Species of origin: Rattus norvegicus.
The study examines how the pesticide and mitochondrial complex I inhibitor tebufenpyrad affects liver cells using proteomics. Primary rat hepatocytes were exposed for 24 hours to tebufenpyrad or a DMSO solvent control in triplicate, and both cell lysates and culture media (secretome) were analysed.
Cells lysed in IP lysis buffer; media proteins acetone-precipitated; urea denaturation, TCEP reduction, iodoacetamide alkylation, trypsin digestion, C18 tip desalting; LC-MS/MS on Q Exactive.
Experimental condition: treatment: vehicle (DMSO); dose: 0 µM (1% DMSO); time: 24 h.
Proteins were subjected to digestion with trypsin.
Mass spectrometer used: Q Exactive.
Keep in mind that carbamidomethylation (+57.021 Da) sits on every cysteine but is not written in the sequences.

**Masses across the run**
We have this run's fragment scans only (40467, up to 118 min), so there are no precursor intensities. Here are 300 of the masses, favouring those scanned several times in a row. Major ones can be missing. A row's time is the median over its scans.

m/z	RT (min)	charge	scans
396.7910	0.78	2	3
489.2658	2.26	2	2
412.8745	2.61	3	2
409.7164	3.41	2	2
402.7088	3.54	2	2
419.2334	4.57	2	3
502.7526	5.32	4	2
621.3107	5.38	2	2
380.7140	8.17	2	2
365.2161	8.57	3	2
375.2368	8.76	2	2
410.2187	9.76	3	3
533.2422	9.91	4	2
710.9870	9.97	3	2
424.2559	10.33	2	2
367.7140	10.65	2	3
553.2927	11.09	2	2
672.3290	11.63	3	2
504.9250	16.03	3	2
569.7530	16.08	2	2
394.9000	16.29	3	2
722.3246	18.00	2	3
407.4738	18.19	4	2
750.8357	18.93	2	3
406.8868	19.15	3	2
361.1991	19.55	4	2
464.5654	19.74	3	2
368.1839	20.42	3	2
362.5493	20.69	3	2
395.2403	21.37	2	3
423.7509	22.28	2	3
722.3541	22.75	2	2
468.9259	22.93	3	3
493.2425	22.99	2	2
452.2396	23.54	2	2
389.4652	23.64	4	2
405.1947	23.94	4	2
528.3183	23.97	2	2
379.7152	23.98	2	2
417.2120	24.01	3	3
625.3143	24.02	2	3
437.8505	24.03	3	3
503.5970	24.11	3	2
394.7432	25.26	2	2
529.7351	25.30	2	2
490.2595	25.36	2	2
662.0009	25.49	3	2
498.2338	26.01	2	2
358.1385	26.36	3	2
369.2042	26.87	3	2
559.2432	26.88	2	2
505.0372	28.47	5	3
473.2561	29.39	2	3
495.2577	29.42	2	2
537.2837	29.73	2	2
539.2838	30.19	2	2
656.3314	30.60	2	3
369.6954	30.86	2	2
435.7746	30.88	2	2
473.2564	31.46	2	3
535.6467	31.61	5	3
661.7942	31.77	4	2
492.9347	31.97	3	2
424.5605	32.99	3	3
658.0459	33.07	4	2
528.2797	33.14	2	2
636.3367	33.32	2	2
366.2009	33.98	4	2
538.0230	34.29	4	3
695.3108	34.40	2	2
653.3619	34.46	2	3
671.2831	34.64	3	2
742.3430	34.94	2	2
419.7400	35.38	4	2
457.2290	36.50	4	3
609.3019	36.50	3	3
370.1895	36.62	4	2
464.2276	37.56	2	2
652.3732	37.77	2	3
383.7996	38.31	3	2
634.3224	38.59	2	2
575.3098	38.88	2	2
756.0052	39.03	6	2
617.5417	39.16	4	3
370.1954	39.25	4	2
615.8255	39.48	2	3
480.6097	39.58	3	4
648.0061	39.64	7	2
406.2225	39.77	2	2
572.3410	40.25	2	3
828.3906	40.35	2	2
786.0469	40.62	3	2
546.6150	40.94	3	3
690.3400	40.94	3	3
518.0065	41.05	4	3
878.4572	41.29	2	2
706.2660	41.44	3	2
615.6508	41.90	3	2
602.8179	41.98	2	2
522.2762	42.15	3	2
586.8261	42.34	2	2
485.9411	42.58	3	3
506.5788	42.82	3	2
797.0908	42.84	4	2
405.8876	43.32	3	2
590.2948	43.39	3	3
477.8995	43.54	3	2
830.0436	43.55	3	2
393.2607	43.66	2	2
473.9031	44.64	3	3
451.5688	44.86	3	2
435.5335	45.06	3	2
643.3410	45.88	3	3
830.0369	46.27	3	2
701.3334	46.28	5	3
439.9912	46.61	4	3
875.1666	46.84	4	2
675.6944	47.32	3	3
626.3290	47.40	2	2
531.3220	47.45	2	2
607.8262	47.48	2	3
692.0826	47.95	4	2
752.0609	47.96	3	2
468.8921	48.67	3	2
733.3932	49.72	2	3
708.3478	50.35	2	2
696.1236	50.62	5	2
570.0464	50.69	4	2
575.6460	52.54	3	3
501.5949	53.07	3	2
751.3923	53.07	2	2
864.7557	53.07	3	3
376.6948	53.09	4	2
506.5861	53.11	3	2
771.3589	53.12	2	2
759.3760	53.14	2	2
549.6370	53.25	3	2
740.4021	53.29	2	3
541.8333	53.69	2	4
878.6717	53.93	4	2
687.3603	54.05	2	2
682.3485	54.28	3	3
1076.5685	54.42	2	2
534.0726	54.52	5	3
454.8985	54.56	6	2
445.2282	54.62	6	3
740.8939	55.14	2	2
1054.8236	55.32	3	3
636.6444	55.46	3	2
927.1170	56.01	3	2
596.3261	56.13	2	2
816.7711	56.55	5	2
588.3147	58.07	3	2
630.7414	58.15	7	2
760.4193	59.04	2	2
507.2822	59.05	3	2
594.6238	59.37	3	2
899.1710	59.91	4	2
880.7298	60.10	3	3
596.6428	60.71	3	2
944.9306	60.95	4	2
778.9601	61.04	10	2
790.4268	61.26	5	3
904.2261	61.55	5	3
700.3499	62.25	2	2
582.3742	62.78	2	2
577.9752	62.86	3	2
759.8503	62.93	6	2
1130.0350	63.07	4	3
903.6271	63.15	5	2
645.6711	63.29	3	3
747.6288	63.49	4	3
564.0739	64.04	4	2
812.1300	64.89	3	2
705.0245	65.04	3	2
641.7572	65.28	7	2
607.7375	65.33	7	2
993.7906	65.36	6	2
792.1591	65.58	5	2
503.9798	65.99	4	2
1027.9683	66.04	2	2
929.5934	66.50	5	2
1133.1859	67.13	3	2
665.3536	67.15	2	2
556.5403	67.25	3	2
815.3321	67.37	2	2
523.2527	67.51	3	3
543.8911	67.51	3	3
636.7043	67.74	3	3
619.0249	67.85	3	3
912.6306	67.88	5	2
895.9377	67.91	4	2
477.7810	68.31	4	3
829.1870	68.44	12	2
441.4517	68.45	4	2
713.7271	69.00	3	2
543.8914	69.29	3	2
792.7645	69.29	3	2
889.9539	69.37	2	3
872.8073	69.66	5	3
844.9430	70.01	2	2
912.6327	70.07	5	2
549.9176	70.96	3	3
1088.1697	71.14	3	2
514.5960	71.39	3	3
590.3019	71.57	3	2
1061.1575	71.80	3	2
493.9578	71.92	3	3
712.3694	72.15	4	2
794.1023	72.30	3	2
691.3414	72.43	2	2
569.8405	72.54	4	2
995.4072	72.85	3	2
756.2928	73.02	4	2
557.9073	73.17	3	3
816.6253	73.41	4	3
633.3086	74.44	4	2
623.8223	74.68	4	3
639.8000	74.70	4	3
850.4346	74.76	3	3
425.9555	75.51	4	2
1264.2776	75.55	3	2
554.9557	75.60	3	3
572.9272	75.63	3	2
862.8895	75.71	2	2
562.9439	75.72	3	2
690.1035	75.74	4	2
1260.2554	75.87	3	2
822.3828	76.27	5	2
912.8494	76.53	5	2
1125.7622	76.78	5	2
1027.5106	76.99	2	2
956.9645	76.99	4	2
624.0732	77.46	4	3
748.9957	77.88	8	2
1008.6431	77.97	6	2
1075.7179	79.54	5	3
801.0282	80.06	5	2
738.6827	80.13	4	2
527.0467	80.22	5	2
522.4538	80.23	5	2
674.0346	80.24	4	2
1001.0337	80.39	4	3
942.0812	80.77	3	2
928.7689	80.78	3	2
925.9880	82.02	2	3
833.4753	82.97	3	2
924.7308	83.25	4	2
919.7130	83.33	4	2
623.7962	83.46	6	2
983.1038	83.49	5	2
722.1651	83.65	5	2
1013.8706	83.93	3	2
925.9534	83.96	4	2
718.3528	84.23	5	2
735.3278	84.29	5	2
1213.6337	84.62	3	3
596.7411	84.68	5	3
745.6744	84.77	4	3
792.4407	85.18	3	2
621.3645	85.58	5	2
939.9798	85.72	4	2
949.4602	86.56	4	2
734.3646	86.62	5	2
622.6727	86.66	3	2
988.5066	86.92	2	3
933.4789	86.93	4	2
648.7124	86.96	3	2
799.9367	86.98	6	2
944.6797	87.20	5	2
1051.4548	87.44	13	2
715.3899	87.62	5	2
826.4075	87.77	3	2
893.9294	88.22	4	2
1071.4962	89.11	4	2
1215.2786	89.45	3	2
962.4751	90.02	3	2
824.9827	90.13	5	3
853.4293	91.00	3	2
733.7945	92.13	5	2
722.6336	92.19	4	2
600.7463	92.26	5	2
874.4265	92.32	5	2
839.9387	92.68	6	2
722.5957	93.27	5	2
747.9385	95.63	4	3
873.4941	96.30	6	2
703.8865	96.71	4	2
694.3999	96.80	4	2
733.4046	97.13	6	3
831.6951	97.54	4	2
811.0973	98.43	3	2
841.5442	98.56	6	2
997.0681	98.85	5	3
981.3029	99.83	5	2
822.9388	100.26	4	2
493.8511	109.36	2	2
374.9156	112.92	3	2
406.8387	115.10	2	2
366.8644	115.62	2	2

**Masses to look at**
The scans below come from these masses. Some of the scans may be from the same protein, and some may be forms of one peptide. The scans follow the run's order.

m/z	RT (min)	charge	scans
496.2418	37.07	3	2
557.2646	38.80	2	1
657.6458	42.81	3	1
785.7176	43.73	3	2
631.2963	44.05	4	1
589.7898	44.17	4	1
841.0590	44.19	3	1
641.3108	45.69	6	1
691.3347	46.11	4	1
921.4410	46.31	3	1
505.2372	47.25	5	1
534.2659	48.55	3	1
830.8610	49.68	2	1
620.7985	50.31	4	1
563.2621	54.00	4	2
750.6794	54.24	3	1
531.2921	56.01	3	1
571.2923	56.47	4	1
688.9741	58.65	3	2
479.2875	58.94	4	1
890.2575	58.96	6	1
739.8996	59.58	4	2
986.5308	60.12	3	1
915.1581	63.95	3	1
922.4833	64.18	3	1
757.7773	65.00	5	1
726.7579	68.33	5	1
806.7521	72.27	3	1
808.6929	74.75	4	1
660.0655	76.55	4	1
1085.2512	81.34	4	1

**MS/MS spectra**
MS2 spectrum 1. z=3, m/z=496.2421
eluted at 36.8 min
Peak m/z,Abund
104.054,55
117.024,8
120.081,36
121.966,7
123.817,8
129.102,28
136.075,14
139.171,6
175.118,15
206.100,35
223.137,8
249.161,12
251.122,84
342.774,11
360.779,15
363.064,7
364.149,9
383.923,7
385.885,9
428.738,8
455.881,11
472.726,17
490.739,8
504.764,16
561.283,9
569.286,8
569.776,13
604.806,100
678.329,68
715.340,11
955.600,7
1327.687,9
Fragment assignments: 175.118 (y1 +R); 223.137 (y3(2+) +NR); 504.764 (y8(2+)); 569.286 (y9(2+) +E); 604.806 (y10(2+) +A); 678.329 (y11(2+) +F); 715.340 (y6-NH3); 251.122 (a2); 364.149 (internal AEY); 104.054 (imm. M); 120.081 (imm. F); 136.075 (imm. Y)
ID: MFAEYLASENRR (prob. 99%)
Protein: Coatomer subunit epsilon (Cope, A6KA59)

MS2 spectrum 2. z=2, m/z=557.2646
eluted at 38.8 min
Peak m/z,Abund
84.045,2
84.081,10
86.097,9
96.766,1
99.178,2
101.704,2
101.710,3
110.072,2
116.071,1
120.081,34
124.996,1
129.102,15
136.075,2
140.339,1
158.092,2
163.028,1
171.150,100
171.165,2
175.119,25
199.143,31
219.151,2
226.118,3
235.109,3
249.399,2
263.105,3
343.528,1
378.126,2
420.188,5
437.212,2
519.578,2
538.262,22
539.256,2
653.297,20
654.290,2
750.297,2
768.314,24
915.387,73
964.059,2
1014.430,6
Fragment assignments: 175.119 (y1 +R); 437.212 (y3 +FD); 538.262 (y4 +T); 653.297 (y5 +D); 768.314 (y6 +D); 915.387 (y7 +F); 199.143 (b2 +VV); 158.092 (y1-NH3); 420.188 (y3-NH3); 750.297 (y6-H2O); 171.150 (a2); 378.126 (internal FDD); 120.081 (imm. F)
ID: VVFDDTFDR (prob. 99%)
Protein: Carbonic anhydrase 3 (Ca3, P14141)

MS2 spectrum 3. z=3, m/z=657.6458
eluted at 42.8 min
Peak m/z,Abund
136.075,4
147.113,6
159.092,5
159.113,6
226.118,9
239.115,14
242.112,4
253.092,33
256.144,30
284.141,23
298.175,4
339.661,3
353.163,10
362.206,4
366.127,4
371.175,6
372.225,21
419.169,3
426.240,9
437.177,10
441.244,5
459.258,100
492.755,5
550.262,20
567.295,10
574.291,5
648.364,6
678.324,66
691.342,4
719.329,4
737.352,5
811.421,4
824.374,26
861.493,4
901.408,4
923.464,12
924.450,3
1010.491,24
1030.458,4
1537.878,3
Fragment assignments: 147.113 (y1 +K); 362.206 (y4 +GSA); 459.258 (y5 +P); 574.291 (y6 +D); 737.352 (y7 +Y); 824.374 (y8 +S); 923.464 (y9 +V); 1010.491 (y10 +S); 253.092 (b2 +HD); 437.177 (b4 +PS); 550.262 (b5 +L); 678.324 (b6 +Q); 339.661 (b6(2+)); 441.244 (y5-H2O); 719.329 (y7-H2O); 419.169 (b4-H2O); 1030.458 (b9-H2O); 226.118 (internal QP); 242.112 (internal PGS); 256.144 (internal PW-CO); 284.141 (internal PW); 298.175 (internal PSL); 353.163 (internal PWS-H2O); 371.175 (internal PWS); 136.075 (imm. Y); 159.092 (imm. W)
ID: HDPSLQPWSVSYDPGSAK (prob. 99%)
Protein: Carbonic anhydrase 3 (Ca3, P14141)

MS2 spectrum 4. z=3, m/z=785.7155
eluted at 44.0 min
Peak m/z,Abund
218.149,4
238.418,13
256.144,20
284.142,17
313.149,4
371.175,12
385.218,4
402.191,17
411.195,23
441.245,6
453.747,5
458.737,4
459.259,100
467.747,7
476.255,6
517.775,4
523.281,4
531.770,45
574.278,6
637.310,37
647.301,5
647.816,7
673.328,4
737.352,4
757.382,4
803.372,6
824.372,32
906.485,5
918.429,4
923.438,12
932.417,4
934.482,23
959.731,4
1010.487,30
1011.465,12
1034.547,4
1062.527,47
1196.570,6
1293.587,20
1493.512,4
Against scan 3, this peptide measures about 384.21 Da heavier. Shared peaks include scan 3's y5, y6, y7, y8 and y10. Moved by the same mass, divided by the ion's charge: that scan's b2 to 637.310 (b5 here), b5 to 934.482 (b8 here), b6 to 1062.527 (b9 here), b6(2+) to 531.770 (b9(2+) here).
Fragment assignments: 218.149 (y2 +AK); 459.259 (y5 +PGS); 574.278 (y6 +D); 737.352 (y7 +Y); 824.372 (y8 +S); 923.438 (y9 +V); 1010.487 (y10 +S); 1196.570 (y11 +W); 1293.587 (y12 +P); 647.301 (y12(2+)); 385.218 (b3 +DIR); 637.310 (b5 +HD); 411.195 (b7(2+) +PS); 934.482 (b8 +L); 467.747 (b8(2+)); 1062.527 (b9 +Q); 531.770 (b9(2+)); 673.328 (b11(2+) +PW); 441.245 (y5-H2O); 803.372 (b7-H2O); 402.191 (b7-H2O(2+)); 458.737 (b8-H2O(2+)); 757.382 (b13-H2O(2+)); 313.149 (internal PGSA); 523.281 (internal PSLQP)
ID: DIRHDPSLQPWSVSYDPGSAK (prob. 99%)
Protein: Carbonic anhydrase 3 (Ca3, P14141)

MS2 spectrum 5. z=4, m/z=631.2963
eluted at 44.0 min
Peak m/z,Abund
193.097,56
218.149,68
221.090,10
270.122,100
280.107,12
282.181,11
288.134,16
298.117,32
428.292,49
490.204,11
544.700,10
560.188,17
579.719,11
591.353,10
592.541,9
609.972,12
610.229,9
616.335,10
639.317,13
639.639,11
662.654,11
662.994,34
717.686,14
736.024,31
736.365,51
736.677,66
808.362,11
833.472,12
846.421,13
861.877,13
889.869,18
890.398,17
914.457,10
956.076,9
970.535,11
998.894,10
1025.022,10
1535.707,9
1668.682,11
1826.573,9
Fragment assignments: 218.149 (y2 +AK); 428.292 (y4 +PI); 591.353 (y5 +Y); 833.472 (y7 +EL); 970.535 (y8 +H); 846.421 (y14(2+)); 639.317 (y16(3+) +SH); 662.994 (y17(3+) +A); 736.365 (y19(3+) +GY); 298.117 (b2-H2O); 288.134 (a2); 282.181 (internal PIA)
ID: EWGYASHN[Deamidated]GPEHWHELYPIAK (prob. 70%); alternatively EWGYASHNGPEHWHELYPIAK picked at isotope +1 (prob. 10%)
Either deamidation, or the instrument picked a heavier isotope.
Protein: Carbonic anhydrase 3 (Ca3, P14141), if the peptide is right

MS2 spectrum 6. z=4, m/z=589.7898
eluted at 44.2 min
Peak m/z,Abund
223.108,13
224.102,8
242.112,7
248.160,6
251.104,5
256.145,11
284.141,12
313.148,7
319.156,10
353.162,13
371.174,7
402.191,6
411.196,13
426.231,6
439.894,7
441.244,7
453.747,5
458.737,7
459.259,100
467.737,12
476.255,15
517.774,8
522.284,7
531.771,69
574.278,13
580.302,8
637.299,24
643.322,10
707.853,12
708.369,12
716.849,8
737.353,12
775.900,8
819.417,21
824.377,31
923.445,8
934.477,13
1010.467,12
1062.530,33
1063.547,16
Fragment assignments: 459.259 (y5); 574.278 (y6 +D); 737.353 (y7 +Y); 824.377 (y8 +S); 923.445 (y9 +V); 1010.467 (y10 +S); 522.284 (b4); 637.299 (b5 +D); 319.156 (b5(2+)); 411.196 (b7(2+) +PS); 934.477 (b8 +L); 467.737 (b8(2+)); 1062.530 (b9 +Q); 531.771 (b9(2+)); 580.302 (b10(2+) +P); 716.849 (b12(2+) +WS); 441.244 (y5-H2O); 402.191 (b7-H2O(2+)); 458.737 (b8-H2O(2+)); 707.853 (b12-H2O(2+)); 223.108 (internal SY-CO); 224.102 (internal PGS-H2O); 242.112 (internal PGS); 251.104 (internal SY); 256.145 (internal PW-CO); 284.141 (internal PW); 313.148 (internal PGSA); 353.162 (internal PWS-H2O); 371.174 (internal PWS); 426.231 (internal PSLQ)
ID: DIRHDPSLQPWSVSYDPGSAK picked at isotope +1 (prob. 99%)
Protein: Carbonic anhydrase 3 (Ca3, P14141)

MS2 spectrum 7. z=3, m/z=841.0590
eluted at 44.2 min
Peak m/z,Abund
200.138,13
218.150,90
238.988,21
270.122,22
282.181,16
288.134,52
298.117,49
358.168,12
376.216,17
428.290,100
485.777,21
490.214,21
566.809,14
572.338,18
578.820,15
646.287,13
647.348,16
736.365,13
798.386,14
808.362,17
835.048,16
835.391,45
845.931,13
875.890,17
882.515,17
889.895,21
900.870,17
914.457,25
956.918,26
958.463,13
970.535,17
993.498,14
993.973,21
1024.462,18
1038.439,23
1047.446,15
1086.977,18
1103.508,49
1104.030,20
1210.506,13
Fragment assignments: 218.150 (y2 +AK); 428.290 (y4 +PI); 970.535 (y8); 485.777 (y8(2+)); 578.820 (y9(2+) +W); 647.348 (y10(2+) +H); 845.931 (y14(2+)); 914.457 (y15(2+) +H); 993.498 (y17(2+) +AS); 1103.508 (y19(2+) +GY); 1047.446 (b17(2+)); 298.117 (b2-H2O); 1210.506 (b11-H2O); 900.870 (b15-NH3(2+)); 956.918 (b16-H2O(2+)); 1038.439 (b17-H2O(2+)); 1086.977 (b18-H2O(2+)); 288.134 (a2); 835.048 (prec-H2O(3+)); 835.391 (prec-NH3(3+)); 282.181 (internal PIA)
ID: EWGYASHNGPEHWHELYPIAK (prob. 90%)
Protein: Carbonic anhydrase 3 (Ca3, P14141)

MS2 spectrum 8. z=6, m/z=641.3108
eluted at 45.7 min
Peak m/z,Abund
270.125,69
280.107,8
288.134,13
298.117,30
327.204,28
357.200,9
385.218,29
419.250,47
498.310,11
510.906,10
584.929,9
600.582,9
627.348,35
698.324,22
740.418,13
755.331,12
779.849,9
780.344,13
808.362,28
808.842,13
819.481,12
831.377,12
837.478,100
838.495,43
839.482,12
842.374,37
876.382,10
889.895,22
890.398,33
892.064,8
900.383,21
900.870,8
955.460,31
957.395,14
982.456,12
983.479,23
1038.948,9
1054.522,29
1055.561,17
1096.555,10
Fragment assignments: 385.218 (y3 +HTK); 498.310 (y4 +L); 627.348 (y5 +E); 740.418 (y6 +I); 837.478 (y7 +P); 419.250 (y7(2+)); 819.481 (y7-H2O); 298.117 (b2-H2O); 900.383 (b15-H2O(2+)); 900.870 (b15-NH3(2+)); 957.395 (b16-NH3(2+)); 1038.948 (b17-NH3(2+)); 288.134 (a2)
ID: EWGYASHNGPEHWHELYPIAKGDNQSPIELHTK picked at isotope +2 (prob. 50%); alternatively EWGYASHN[Deamidated]GPEHWHELYPIAKGDNQSPIELHTK picked at isotope +1 (prob. 5%)
Either deamidation, or the instrument picked a heavier isotope.
Protein: Carbonic anhydrase 3 (Ca3, P14141), if the peptide is right

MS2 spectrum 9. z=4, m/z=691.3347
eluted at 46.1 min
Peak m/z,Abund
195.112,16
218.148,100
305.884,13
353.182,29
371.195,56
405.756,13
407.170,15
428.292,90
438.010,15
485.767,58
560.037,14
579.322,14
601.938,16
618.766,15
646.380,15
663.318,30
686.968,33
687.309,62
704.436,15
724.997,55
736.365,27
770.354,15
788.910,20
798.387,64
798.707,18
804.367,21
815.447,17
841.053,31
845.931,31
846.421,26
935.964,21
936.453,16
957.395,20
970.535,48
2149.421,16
Compared with scan 7, this peptide measures about 241.15 Da heavier. The peaks in common include that scan's y2, y4, y8, y8(2+) and y14(2+).
Fragment assignments: 218.148 (y2 +AK); 428.292 (y4 +PI); 704.436 (y6 +LY); 970.535 (y8 +HE); 485.767 (y8(2+)); 788.910 (y13(2+)); 845.931 (y14(2+) +N); 841.053 (y21(3+)); 371.195 (b3 +[Acetyl]-AKE); 686.968 (b17(3+)); 353.182 (b3-H2O); 407.170 (internal WGY)
ID: [Acetyl]-AKEWGYASHNGPEHWHELYPIAK (prob. 90%)
Protein: Carbonic anhydrase 3 (Ca3, P14141)

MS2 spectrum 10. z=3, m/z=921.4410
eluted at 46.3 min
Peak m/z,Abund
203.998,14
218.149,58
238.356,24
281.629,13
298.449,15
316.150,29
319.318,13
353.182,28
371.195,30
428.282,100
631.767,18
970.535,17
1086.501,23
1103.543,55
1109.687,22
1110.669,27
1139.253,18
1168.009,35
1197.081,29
Same neutral mass as scan 9, at another charge and at about the same time. Recurring here: that scan's b3, y2, y4 and y8.
Fragment assignments: 218.149 (y2 +AK); 428.282 (y4 +PI); 970.535 (y8); 1103.543 (y19(2+)); 371.195 (b3 +[Acetyl]-AKE); 1086.501 (b18(2+)); 1168.009 (b19(2+) +Y); 353.182 (b3-H2O)
ID: [Acetyl]-AKEWGYASHNGPEHWHELYPIAK (prob. 90%)
Protein: Carbonic anhydrase 3 (Ca3, P14141)

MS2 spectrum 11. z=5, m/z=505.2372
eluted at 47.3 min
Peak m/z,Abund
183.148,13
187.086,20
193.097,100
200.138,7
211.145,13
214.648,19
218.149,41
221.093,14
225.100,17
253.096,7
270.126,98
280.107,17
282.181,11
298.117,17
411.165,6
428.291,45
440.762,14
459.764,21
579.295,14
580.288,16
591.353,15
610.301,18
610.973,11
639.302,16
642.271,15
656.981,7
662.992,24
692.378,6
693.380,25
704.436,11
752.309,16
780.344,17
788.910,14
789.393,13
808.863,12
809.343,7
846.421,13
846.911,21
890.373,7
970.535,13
Against scan 7, this peptide measures about 0.99 Da heavier. Recurring here: that scan's y2, y4 and y8. Shifted by that mass, divided by the ion's charge: scan 7's y14(2+) to 846.421.
Fragment assignments: 218.149 (y2 +AK); 428.291 (y4 +PI); 214.648 (y4(2+)); 591.353 (y5 +Y); 704.436 (y6 +L); 970.535 (y8 +HE); 788.910 (y13(2+)); 846.421 (y14(2+) +N[Deamidated]); 610.301 (y15(3+) +H); 639.302 (y16(3+) +S); 662.992 (y17(3+) +A); 200.138 (y2-H2O); 298.117 (b2-H2O); 282.181 (internal PIA); 411.165 (internal ASHN[Deamidated])
ID: EWGYASHN[Deamidated]GPEHWHELYPIAK (prob. 80%)
Protein: Carbonic anhydrase 3 (Ca3, P14141), if the peptide is right

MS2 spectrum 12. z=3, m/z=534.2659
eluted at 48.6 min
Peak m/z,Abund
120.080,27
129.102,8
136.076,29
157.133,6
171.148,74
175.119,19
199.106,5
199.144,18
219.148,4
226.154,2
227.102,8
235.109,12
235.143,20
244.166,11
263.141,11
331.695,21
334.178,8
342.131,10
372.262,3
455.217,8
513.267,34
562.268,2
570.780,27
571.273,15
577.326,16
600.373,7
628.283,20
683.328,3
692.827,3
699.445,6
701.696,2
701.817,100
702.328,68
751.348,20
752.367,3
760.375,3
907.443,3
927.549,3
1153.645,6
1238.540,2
Fragment assignments: 175.119 (y1 +R); 331.695 (y5(2+)); 513.267 (y8(2+) +TFD); 570.780 (y9(2+) +D); 628.283 (y10(2+) +D); 701.817 (y11(2+) +F); 751.348 (y12(2+) +V); 199.144 (b2 +VV); 760.375 (y6-NH3); 907.443 (y7-NH3); 562.268 (y9-NH3(2+)); 1238.540 (y10-NH3); 692.827 (y11-H2O(2+)); 171.148 (a2); 120.080 (imm. F)
ID: VVFDDTFDRSMLR (prob. 99%)
Protein: Carbonic anhydrase 3 (Ca3, P14141)
Probable co-eluting peptide: VYALPEDLVEVKPK, 3+, precursor 533.97. Ions: 244.166 (y2); 334.178 (b3); 372.262 (y3); 600.373 (y5); 927.549 (y8); 1153.645 (y10)

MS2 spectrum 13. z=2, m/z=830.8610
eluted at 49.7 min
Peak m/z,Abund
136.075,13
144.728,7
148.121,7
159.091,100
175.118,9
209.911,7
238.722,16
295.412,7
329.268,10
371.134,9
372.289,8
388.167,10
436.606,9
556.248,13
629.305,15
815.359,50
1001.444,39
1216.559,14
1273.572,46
Fragment assignments: 175.118 (y1 +R); 629.305 (y5); 815.359 (y7 +GE); 1001.444 (y8 +W); 1216.559 (y10 +SQ); 1273.572 (y11 +G); 388.167 (b3 +NSW); 556.248 (y9-H2O(2+)); 371.134 (b3-NH3); 136.075 (imm. Y); 159.091 (imm. W)
ID: NSWGSQWGESGYFR (prob. 90%)
Protein: Dipeptidyl peptidase 1 (Ctsc, P80067)

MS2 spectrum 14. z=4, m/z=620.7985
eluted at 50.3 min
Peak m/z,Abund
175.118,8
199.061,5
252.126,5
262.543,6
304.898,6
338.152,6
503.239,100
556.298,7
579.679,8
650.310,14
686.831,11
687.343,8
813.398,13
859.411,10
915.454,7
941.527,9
Fragment assignments: 175.118 (y1 +R); 503.239 (y4 +PAC); 252.126 (y4(2+)); 650.310 (y5 +F); 686.831 (b12(2+)); 915.454 (b16(2+))
ID: TKGKEAPFNHFDPSCLFPACR picked at isotope +1 (prob. 60%)
Protein: Carbonic anhydrase 3 (Ca3, P14141), if the peptide is right

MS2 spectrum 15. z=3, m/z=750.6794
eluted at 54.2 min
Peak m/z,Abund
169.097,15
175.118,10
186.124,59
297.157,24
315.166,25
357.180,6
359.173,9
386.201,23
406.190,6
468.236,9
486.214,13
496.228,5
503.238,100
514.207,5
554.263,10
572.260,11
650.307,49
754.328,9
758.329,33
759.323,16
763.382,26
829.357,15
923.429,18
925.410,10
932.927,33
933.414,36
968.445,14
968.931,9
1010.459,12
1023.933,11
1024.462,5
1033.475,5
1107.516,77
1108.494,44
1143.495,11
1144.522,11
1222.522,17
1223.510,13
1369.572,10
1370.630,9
Fragment assignments: 175.118 (y1 +R); 406.190 (y3 +AC); 503.238 (y4 +P); 650.307 (y5 +F); 763.382 (y6 +L); 923.429 (y7 +C); 1010.459 (y8 +S); 1107.516 (y9 +P); 554.263 (y9(2+)); 1222.522 (y10 +D); 932.927 (y15(2+)); 968.445 (y16(2+) +A); 186.124 (b2 +GK); 315.166 (b3 +E); 386.201 (b4 +A); 572.260 (b10(2+)); 486.214 (y4-NH3); 1023.933 (y17-H2O(2+)); 1024.462 (y17-NH3(2+)); 169.097 (b2-NH3); 297.157 (b3-H2O); 359.173 (internal PFN); 496.228 (internal PFNH); 514.207 (internal NHFD); 758.329 (internal PFNHFD)
ID: GKEAPFNHFDPSCLFPACR (prob. 99%)
Protein: Carbonic anhydrase 3 (Ca3, P14141)

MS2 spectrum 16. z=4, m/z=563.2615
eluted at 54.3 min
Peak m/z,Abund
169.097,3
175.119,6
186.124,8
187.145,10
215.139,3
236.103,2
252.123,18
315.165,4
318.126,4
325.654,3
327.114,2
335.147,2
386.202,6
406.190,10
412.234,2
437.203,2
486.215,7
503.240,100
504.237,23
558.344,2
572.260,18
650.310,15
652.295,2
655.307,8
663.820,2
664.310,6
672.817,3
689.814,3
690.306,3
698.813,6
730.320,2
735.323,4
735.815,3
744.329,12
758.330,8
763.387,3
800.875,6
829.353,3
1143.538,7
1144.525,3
Same neutral mass as scan 15, in a different charge state and at about the same time. Shared peaks include that scan's b3, b4, b10(2+), y1, y3, y4, y5 and y6.
Fragment assignments: 175.119 (y1 +R); 335.147 (y2 +C); 406.190 (y3 +A); 503.240 (y4 +P); 252.123 (y4(2+)); 650.310 (y5 +F); 325.654 (y5(2+)); 763.387 (y6 +L); 186.124 (b2 +GK); 315.165 (b3 +E); 386.202 (b4 +A); 1143.538 (b10); 572.260 (b10(2+)); 664.310 (b12(2+) +PS); 744.329 (b13(2+) +C); 800.875 (b14(2+) +L); 318.126 (y2-NH3); 486.215 (y4-NH3); 169.097 (b2-NH3); 655.307 (b12-H2O(2+)); 735.323 (b13-H2O(2+)); 735.815 (b13-NH3(2+)); 758.330 (internal PFNHFD)
ID: GKEAPFNHFDPSCLFPACR (prob. 99%)
Protein: Carbonic anhydrase 3 (Ca3, P14141)

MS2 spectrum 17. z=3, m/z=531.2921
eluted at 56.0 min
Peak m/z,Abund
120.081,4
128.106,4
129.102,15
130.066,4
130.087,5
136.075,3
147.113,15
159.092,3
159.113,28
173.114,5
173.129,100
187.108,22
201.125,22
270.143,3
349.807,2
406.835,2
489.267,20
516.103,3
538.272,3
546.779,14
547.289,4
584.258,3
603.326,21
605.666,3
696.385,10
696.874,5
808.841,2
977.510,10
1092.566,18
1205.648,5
Fragment assignments: 147.113 (y1 +K); 489.267 (y8(2+)); 1092.566 (y9 +N[Deamidated]); 546.779 (y9(2+)); 1205.648 (y10 +L); 603.326 (y10(2+)); 696.385 (y12(2+) +SV); 201.125 (b2 +TV); 129.102 (y1-H2O); 130.087 (y1-NH3); 538.272 (y9-NH3(2+)); 270.143 (b3-H2O); 173.129 (a2); 159.113 (internal VS-CO); 187.108 (internal VS); 120.081 (imm. F); 159.092 (imm. W)
ID: TVSVLN[Deamidated]GGFRNWLK (prob. 85%)
Protein: Thiosulfate sulfurtransferase (Tst, P24329)

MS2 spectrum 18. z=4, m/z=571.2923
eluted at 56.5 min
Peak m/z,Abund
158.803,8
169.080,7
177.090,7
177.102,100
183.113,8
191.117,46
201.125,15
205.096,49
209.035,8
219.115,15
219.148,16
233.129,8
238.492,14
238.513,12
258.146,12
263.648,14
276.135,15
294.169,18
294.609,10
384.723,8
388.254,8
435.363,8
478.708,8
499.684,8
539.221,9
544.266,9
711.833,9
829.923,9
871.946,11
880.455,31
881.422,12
Fragment assignments: no ion series assigned
ID: not identified

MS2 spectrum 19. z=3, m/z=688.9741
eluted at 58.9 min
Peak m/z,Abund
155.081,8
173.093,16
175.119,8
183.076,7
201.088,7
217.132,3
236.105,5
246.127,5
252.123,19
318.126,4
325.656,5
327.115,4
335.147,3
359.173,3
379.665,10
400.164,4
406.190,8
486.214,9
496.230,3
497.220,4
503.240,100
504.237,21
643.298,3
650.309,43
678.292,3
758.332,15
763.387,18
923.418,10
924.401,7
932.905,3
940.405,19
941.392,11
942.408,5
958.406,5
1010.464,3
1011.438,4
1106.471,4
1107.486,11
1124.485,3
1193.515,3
Against scan 15, this peptide measures about 185.12 Da lighter. Recurring here: scan 15's y1, y3, y4, y5, y6, y7 and y8. Shifted by that mass: that scan's b4 to 201.088 (b2 here).
Fragment assignments: 175.119 (y1 +R); 335.147 (y2 +C); 406.190 (y3 +A); 503.240 (y4 +P); 252.123 (y4(2+)); 650.309 (y5 +F); 325.656 (y5(2+)); 763.387 (y6 +L); 923.418 (y7 +C); 1010.464 (y8 +S); 1107.486 (y9 +P); 932.905 (y15(2+)); 201.088 (b2 +EA); 958.406 (b8); 318.126 (y2-NH3); 486.214 (y4-NH3); 497.220 (y8-NH3(2+)); 924.401 (y15-NH3(2+)); 183.076 (b2-H2O); 678.292 (b6-H2O); 940.405 (b8-H2O); 941.392 (b8-NH3); 1124.485 (b10-H2O); 173.093 (a2); 359.173 (internal PFN); 400.164 (internal HFD); 496.230 (internal PFNH); 643.298 (internal PFNHF)
ID: EAPFNHFDPSCLFPACR (prob. 99%)
Protein: Carbonic anhydrase 3 (Ca3, P14141)

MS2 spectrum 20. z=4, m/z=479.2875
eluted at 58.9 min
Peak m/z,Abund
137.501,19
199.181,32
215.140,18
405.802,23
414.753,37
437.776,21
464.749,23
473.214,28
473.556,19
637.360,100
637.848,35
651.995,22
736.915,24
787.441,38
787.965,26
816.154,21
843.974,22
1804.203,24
Fragment assignments: 637.360 (y10(2+)); 736.915 (y12(2+) +AK); 787.441 (y13(2+) +T); 843.974 (y14(2+) +L); 199.181 (a2); 215.140 (internal LT)
ID: IILTAKPFRLDLLEDR picked at isotope +1 (prob. 90%)
Protein: Glucosidase II alpha subunit (Ganab, D3ZAN3)

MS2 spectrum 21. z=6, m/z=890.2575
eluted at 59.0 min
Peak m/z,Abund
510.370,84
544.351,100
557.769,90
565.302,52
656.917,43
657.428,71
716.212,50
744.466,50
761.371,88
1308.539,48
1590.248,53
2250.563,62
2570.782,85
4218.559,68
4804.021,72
Fragment assignments: no ion series assigned
ID: no reliable match

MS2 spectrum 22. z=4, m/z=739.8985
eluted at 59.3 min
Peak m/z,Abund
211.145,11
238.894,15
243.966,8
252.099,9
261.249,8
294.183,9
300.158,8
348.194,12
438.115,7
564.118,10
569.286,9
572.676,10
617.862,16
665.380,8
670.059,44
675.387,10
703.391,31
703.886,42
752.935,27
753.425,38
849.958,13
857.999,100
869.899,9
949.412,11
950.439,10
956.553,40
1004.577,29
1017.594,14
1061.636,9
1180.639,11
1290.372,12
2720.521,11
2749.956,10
Fragment assignments: 617.862 (y10(2+)); 703.391 (y12(2+) +GN); 752.935 (y13(2+) +V); 857.999 (y15(2+) +PL); 1004.577 (y18(2+) +PPV); 670.059 (y18(3+)); 348.194 (b3 +SLF); 949.412 (b9); 211.145 (internal PL); 294.183 (internal PPV); 703.886 (y12(2+)+i)
ID: SLFASAENEPPVPLVGNWRPPQPIKGR (prob. 60%)
Protein: Carbonic anhydrase 3 (Ca3, P14141), if the peptide is right

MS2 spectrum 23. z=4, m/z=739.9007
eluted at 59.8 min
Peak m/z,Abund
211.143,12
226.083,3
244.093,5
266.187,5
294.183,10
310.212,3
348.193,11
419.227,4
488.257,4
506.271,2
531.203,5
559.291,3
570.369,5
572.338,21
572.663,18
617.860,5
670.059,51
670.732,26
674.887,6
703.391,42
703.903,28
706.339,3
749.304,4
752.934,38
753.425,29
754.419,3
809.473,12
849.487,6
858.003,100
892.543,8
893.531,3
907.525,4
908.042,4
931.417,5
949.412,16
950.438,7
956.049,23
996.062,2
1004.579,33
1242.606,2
Fragment assignments: 570.369 (y5); 892.543 (y8 +PPQ); 617.860 (y10(2+) +WR); 674.887 (y11(2+) +N); 703.391 (y12(2+) +G); 752.934 (y13(2+) +V); 809.473 (y14(2+) +L); 858.003 (y15(2+) +P); 572.338 (y15(3+)); 907.525 (y16(2+) +V); 956.049 (y17(2+) +P); 1004.579 (y18(2+) +P); 670.059 (y18(3+)); 348.193 (b3 +SLF); 419.227 (b4 +A); 706.339 (b7 +SAE); 949.412 (b9 +NE); 1242.606 (b12 +PPV); 849.487 (y15-NH3(2+)); 996.062 (y18-NH3(2+)); 488.257 (b5-H2O); 559.291 (b6-H2O); 931.417 (b9-H2O); 211.143 (internal PL); 226.083 (internal EN-H2O); 244.093 (internal EN); 294.183 (internal PPV); 310.212 (internal VPL)
ID: SLFASAENEPPVPLVGNWRPPQPIKGR (prob. 99%)
Protein: Carbonic anhydrase 3 (Ca3, P14141)

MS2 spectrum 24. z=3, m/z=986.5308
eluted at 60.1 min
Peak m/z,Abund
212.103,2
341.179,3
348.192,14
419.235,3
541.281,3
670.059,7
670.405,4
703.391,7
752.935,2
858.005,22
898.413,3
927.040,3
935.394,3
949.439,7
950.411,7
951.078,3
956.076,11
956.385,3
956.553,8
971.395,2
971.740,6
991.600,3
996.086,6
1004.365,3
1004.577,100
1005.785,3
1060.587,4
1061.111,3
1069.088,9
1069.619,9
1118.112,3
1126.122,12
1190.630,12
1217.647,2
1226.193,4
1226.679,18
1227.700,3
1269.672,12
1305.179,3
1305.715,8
Fragment assignments: 703.391 (y12(2+)); 752.935 (y13(2+) +V); 858.005 (y15(2+) +PL); 956.076 (y17(2+) +PV); 1004.577 (y18(2+) +P); 1069.088 (y19(2+) +E); 1126.122 (y20(2+) +N); 1190.630 (y21(2+) +E); 1269.672 (y23(2+) +SA); 1305.179 (y24(2+) +A); 348.192 (b3 +SLF); 419.235 (b4 +A); 949.439 (b9); 996.086 (y18-NH3(2+)); 1060.587 (y19-NH3(2+)); 1217.647 (y22-NH3(2+))
ID: SLFASAENEPPVPLVGNWRPPQPIKGR picked at isotope +1 (prob. 90%)
Protein: Carbonic anhydrase 3 (Ca3, P14141)

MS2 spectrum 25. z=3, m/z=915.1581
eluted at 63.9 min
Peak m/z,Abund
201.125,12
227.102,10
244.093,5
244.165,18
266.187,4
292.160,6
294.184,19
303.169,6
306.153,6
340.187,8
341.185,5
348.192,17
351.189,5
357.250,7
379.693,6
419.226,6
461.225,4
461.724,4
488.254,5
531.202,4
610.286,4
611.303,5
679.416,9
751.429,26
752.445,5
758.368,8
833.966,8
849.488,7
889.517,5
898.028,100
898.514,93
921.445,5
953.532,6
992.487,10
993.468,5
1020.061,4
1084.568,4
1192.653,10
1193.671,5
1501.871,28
Relative to scan 23, this peptide measures about 213.12 Da lighter. The peaks in common include that scan's b3 and b4. Moved by the same mass, divided by the ion's charge: scan 23's y5 to 357.250 (y3 here), y8 to 679.416 (y6 here), y15(2+) to 751.429 (y13(2+) here), y17(2+) to 849.488 (y15(2+) here), y18(2+) to 898.028 (y16(2+) here).
Fragment assignments: 357.250 (y3 +PIK); 679.416 (y6 +PPQ); 1192.653 (y10); 1501.871 (y13 +PLV); 751.429 (y13(2+)); 849.488 (y15(2+) +PV); 898.028 (y16(2+) +P); 201.125 (b2 +SL); 348.192 (b3 +F); 419.226 (b4 +A); 889.517 (y16-NH3(2+)); 953.532 (y17-H2O(2+)); 488.254 (b5-H2O); 227.102 (internal EP); 244.093 (internal EN); 294.184 (internal PPV)
ID: SLFASAENEPPVPLVGNWRPPQPIK (prob. 90%)
Protein: Carbonic anhydrase 3 (Ca3, P14141)

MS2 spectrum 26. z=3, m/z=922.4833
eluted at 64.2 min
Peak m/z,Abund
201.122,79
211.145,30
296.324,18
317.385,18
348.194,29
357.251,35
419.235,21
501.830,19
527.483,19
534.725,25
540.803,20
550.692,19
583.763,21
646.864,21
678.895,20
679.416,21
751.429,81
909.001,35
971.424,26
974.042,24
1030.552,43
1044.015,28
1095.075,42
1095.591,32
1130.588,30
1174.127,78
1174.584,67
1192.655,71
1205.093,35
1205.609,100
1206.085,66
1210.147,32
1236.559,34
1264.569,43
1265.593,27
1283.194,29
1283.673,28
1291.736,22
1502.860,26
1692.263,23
Compared with scan 25, this peptide measures about 21.98 Da heavier. Shared peaks include that scan's b2, b3, b4, y3, y6, y10 and y13(2+).
Fragment assignments: 357.251 (y3 +PIK); 679.416 (y6 +PPQ); 1192.655 (y10); 1291.736 (y11 +V); 751.429 (y13(2+) +PL); 1030.552 (y18(2+)); 1095.075 (y19(2+) +E); 1130.588 (y20(2+) +A); 1174.127 (y21(2+) +S); 201.122 (b2 +SL); 348.194 (b3 +F); 419.235 (b4 +A); 971.424 (b9); 1264.569 (b12 +PPV); 1044.015 (b19(2+)); 1205.093 (b22(2+) +PPQ); 211.145 (internal PL)
ID: SLFASAENEPPVPLVGNWRPPQPIK with a sodium ion in place of a proton (+21.982 Da) (unlocalised) (prob. 90%)
Protein: Carbonic anhydrase 3 (Ca3, P14141)

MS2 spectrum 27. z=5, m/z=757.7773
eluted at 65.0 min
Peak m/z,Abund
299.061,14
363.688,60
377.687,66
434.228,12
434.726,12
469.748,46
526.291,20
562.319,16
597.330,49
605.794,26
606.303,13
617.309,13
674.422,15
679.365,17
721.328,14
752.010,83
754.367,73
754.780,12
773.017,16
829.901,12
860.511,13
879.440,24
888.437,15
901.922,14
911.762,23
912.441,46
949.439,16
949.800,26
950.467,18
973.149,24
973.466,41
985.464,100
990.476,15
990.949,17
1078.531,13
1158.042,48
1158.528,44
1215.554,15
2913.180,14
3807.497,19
Fragment assignments: 605.794 (y9(2+)); 829.901 (y13(2+)); 985.464 (y16(2+) +PDV); 1158.042 (y19(2+) +CGK); 911.762 (y23(3+)); 973.149 (y25(3+) +AL); 617.309 (b6); 754.367 (b7 +H); 377.687 (b7(2+)); 434.228 (b8(2+) +I); 469.748 (b9(2+) +A); 526.291 (b10(2+) +L); 597.330 (b12(2+) +AA); 434.726 (b8(2+)+i)
ID: KGVTACHIALAAYLCGKPDVAVYDGSWSEWFRR picked at isotope +1 (prob. 90%)
Protein: Thiosulfate sulfurtransferase (Tst, P24329)

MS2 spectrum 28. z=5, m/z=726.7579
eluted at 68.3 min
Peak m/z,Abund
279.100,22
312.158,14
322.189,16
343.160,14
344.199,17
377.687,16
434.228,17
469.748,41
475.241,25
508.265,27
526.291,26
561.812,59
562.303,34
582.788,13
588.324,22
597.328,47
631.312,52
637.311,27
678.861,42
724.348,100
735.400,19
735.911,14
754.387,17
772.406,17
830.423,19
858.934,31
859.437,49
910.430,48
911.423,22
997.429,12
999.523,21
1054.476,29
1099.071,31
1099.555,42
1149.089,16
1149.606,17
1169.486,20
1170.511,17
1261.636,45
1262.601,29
Fragment assignments: 322.189 (y2 +FR); 508.265 (y3 +W); 637.311 (y4 +E); 724.348 (y5 +S); 910.430 (y6 +W); 1054.476 (y8 +GS); 377.687 (b7(2+)); 434.228 (b8(2+) +I); 469.748 (b9(2+) +A); 526.291 (b10(2+) +L); 561.812 (b11(2+) +A); 597.328 (b12(2+) +A); 678.861 (b13(2+) +Y); 735.400 (b14(2+) +L); 1099.071 (b21(2+)); 588.324 (b12-H2O(2+)); 279.100 (internal YD); 312.158 (internal PDV)
ID: KGVTACHIALAAYLCGKPDVAVYDGSWSEWFR picked at isotope +2 (prob. 99%)
Protein: Thiosulfate sulfurtransferase (Tst, P24329)

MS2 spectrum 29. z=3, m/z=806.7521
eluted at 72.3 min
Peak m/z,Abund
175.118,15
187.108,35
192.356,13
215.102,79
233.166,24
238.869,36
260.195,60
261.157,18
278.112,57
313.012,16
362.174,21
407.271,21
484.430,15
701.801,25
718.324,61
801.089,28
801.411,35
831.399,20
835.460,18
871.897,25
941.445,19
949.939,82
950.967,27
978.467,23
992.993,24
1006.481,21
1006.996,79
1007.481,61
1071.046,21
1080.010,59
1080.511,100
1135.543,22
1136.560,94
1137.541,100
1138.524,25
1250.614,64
Fragment assignments: no ion series assigned
ID: no peptide assigned

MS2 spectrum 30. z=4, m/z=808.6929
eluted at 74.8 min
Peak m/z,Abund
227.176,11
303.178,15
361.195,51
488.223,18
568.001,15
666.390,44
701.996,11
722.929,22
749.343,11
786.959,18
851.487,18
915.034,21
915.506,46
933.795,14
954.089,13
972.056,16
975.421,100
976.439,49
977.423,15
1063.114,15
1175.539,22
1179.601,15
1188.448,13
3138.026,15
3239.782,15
Fragment assignments: 361.195 (y2 +WR); 749.343 (y5 +SWD); 975.421 (y7 +PE); 488.223 (y7(2+)); 1175.539 (y9 +SL); 1179.601 (y19(2+)); 227.176 (b2 +IL); 666.390 (b12(2+)); 722.929 (b13(2+) +I); 786.959 (b14(2+) +Q); 851.487 (b15(2+) +Q[Deamidated]); 568.001 (b15(3+)); 915.506 (b16(2+) +Q); 972.056 (b17(2+) +I); 1063.114 (b19-H2O(2+))
ID: ILRPKPAPITDEIQQ[Deamidated]QILSLPESWDWR picked at isotope +1 (prob. 75%); alternatively ILRPKPAPITDEIQQQILSLPESWDWR picked at isotope +2 (prob. 10%); alternatively ILRPKPAPITDEIQQQ[Deamidated]ILSLPESWDWR picked at isotope +1 (prob. 5%)
Either deamidation, or the instrument picked a heavier isotope.
Protein: Dipeptidyl peptidase 1 (Ctsc, P80067)

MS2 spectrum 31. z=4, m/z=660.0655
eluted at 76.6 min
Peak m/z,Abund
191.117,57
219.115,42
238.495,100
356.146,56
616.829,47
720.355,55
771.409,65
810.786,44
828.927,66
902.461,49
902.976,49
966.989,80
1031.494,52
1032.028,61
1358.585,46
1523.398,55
Fragment assignments: 771.409 (y13(2+)); 828.927 (y14(2+) +D); 902.461 (y15(2+) +F); 966.989 (y16(2+) +E); 1031.494 (y17(2+) +E); 720.355 (y18(3+) +P); 219.115 (b2 +FA); 191.117 (a2); 356.146 (internal EPE)
ID: FAMEPEEFDSDALREFVMAFKK (prob. 90%)
Protein: a variant or close relative of Protein disulfide-isomerase A4 (Pdia4, P38659)

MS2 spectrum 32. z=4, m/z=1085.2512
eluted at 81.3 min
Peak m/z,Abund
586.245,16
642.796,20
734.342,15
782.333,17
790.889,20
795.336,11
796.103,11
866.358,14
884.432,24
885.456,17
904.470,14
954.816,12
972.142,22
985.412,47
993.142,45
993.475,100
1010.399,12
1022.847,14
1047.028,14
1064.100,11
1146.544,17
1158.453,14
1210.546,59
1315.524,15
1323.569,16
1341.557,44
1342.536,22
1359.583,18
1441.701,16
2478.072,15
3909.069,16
Fragment assignments: 782.333 (y7); 1210.546 (y11); 734.342 (y13(2+) +KE); 790.889 (y14(2+) +L); 993.142 (y25(3+)); 866.358 (b6); 1010.399 (b8 +GS); 1359.583 (b11 +FTT); 1146.544 (y11-CH4SO); 1341.557 (b11-H2O); 993.475 (y25(3+)+i)
ID: DYWTYHGSFTTPPCEECIVWLLLKEPMTVSSDQM[Oxidation]AK picked at isotope +2 (prob. 60%)
Protein: Carbonic anhydrase 3 (Ca3, P14141), if the peptide is right

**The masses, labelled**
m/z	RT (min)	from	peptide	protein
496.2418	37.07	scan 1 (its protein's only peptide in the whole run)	MFAEYLASENRR	Cope (rests on one peptide)
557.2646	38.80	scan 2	VVFDDTFDR	Ca3
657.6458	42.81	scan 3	HDPSLQPWSVSYDPGSAK	Ca3
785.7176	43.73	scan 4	DIRHDPSLQPWSVSYDPGSAK	Ca3
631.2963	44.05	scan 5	EWGYASHN[Deamidated]GPEHWHELYPIAK (uncertain)	Ca3, if the peptide is right
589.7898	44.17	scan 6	DIRHDPSLQPWSVSYDPGSAK picked at isotope +1	Ca3
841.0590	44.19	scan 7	EWGYASHNGPEHWHELYPIAK	Ca3
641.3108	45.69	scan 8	EWGYASHNGPEHWHELYPIAKGDNQSPIELHTK picked at isotope +2 (uncertain)	Ca3, if the peptide is right
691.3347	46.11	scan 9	[Acetyl]-AKEWGYASHNGPEHWHELYPIAK	Ca3
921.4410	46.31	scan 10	[Acetyl]-AKEWGYASHNGPEHWHELYPIAK	Ca3
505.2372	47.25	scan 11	EWGYASHN[Deamidated]GPEHWHELYPIAK (uncertain)	Ca3, if the peptide is right
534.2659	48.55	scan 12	VVFDDTFDRSMLR	Ca3
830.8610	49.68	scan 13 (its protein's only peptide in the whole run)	NSWGSQWGESGYFR	Ctsc (rests on one peptide)
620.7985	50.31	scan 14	TKGKEAPFNHFDPSCLFPACR picked at isotope +1 (uncertain)	Ca3, if the peptide is right
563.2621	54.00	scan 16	GKEAPFNHFDPSCLFPACR	Ca3
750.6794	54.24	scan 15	GKEAPFNHFDPSCLFPACR	Ca3
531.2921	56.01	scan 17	TVSVLN[Deamidated]GGFRNWLK	Tst
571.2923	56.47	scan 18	unlabelled	-
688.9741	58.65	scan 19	EAPFNHFDPSCLFPACR	Ca3
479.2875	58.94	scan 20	IILTAKPFRLDLLEDR picked at isotope +1	Ganab
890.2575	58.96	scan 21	unlabelled	-
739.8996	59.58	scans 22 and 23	SLFASAENEPPVPLVGNWRPPQPIKGR	Ca3
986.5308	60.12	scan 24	SLFASAENEPPVPLVGNWRPPQPIKGR picked at isotope +1	Ca3
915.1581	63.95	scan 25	SLFASAENEPPVPLVGNWRPPQPIK	Ca3
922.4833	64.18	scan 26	SLFASAENEPPVPLVGNWRPPQPIK and a sodium ion in place of a proton (+21.982 Da), position not fixed by the fragments	Ca3
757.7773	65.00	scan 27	KGVTACHIALAAYLCGKPDVAVYDGSWSEWFRR picked at isotope +1	Tst
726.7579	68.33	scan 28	KGVTACHIALAAYLCGKPDVAVYDGSWSEWFR picked at isotope +2	Tst
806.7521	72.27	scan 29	unlabelled	-
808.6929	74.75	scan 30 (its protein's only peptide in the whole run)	ILRPKPAPITDEIQQ[Deamidated]QILSLPESWDWR picked at isotope +1 (uncertain)	Ctsc (rests on one peptide)
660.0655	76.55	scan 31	FAMEPEEFDSDALREFVMAFKK	a variant or close relative of Pdia4
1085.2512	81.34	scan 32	DYWTYHGSFTTPPCEECIVWLLLKEPMTVSSDQM[Oxidation]AK picked at isotope +2 (uncertain)	Ca3, if the peptide is right

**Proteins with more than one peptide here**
- Scans 2, 3, 4, 6, 7, 9, 10, 12, 15, 16, 19, 23, 24, 25 and 26: 10 peptides of Carbonic anhydrase 3 (Ca3, P14141). These scans cover residues 2-24, 37-57, 68-80, 170-188 and 227-253 of its 260 residues. Scans 5, 8, 11, 14, 22 and 32 may belong here too.
- Scans 13 and 30: 2 peptides of Dipeptidyl peptidase 1 (Ctsc, P80067). These scans cover residues 211-237 and 426-439 of its 462 residues.
- Scans 17, 27 and 28: 3 peptides of Thiosulfate sulfurtransferase (Tst, P24329). These scans cover residues 123-136 and 250-282 of its 297 residues.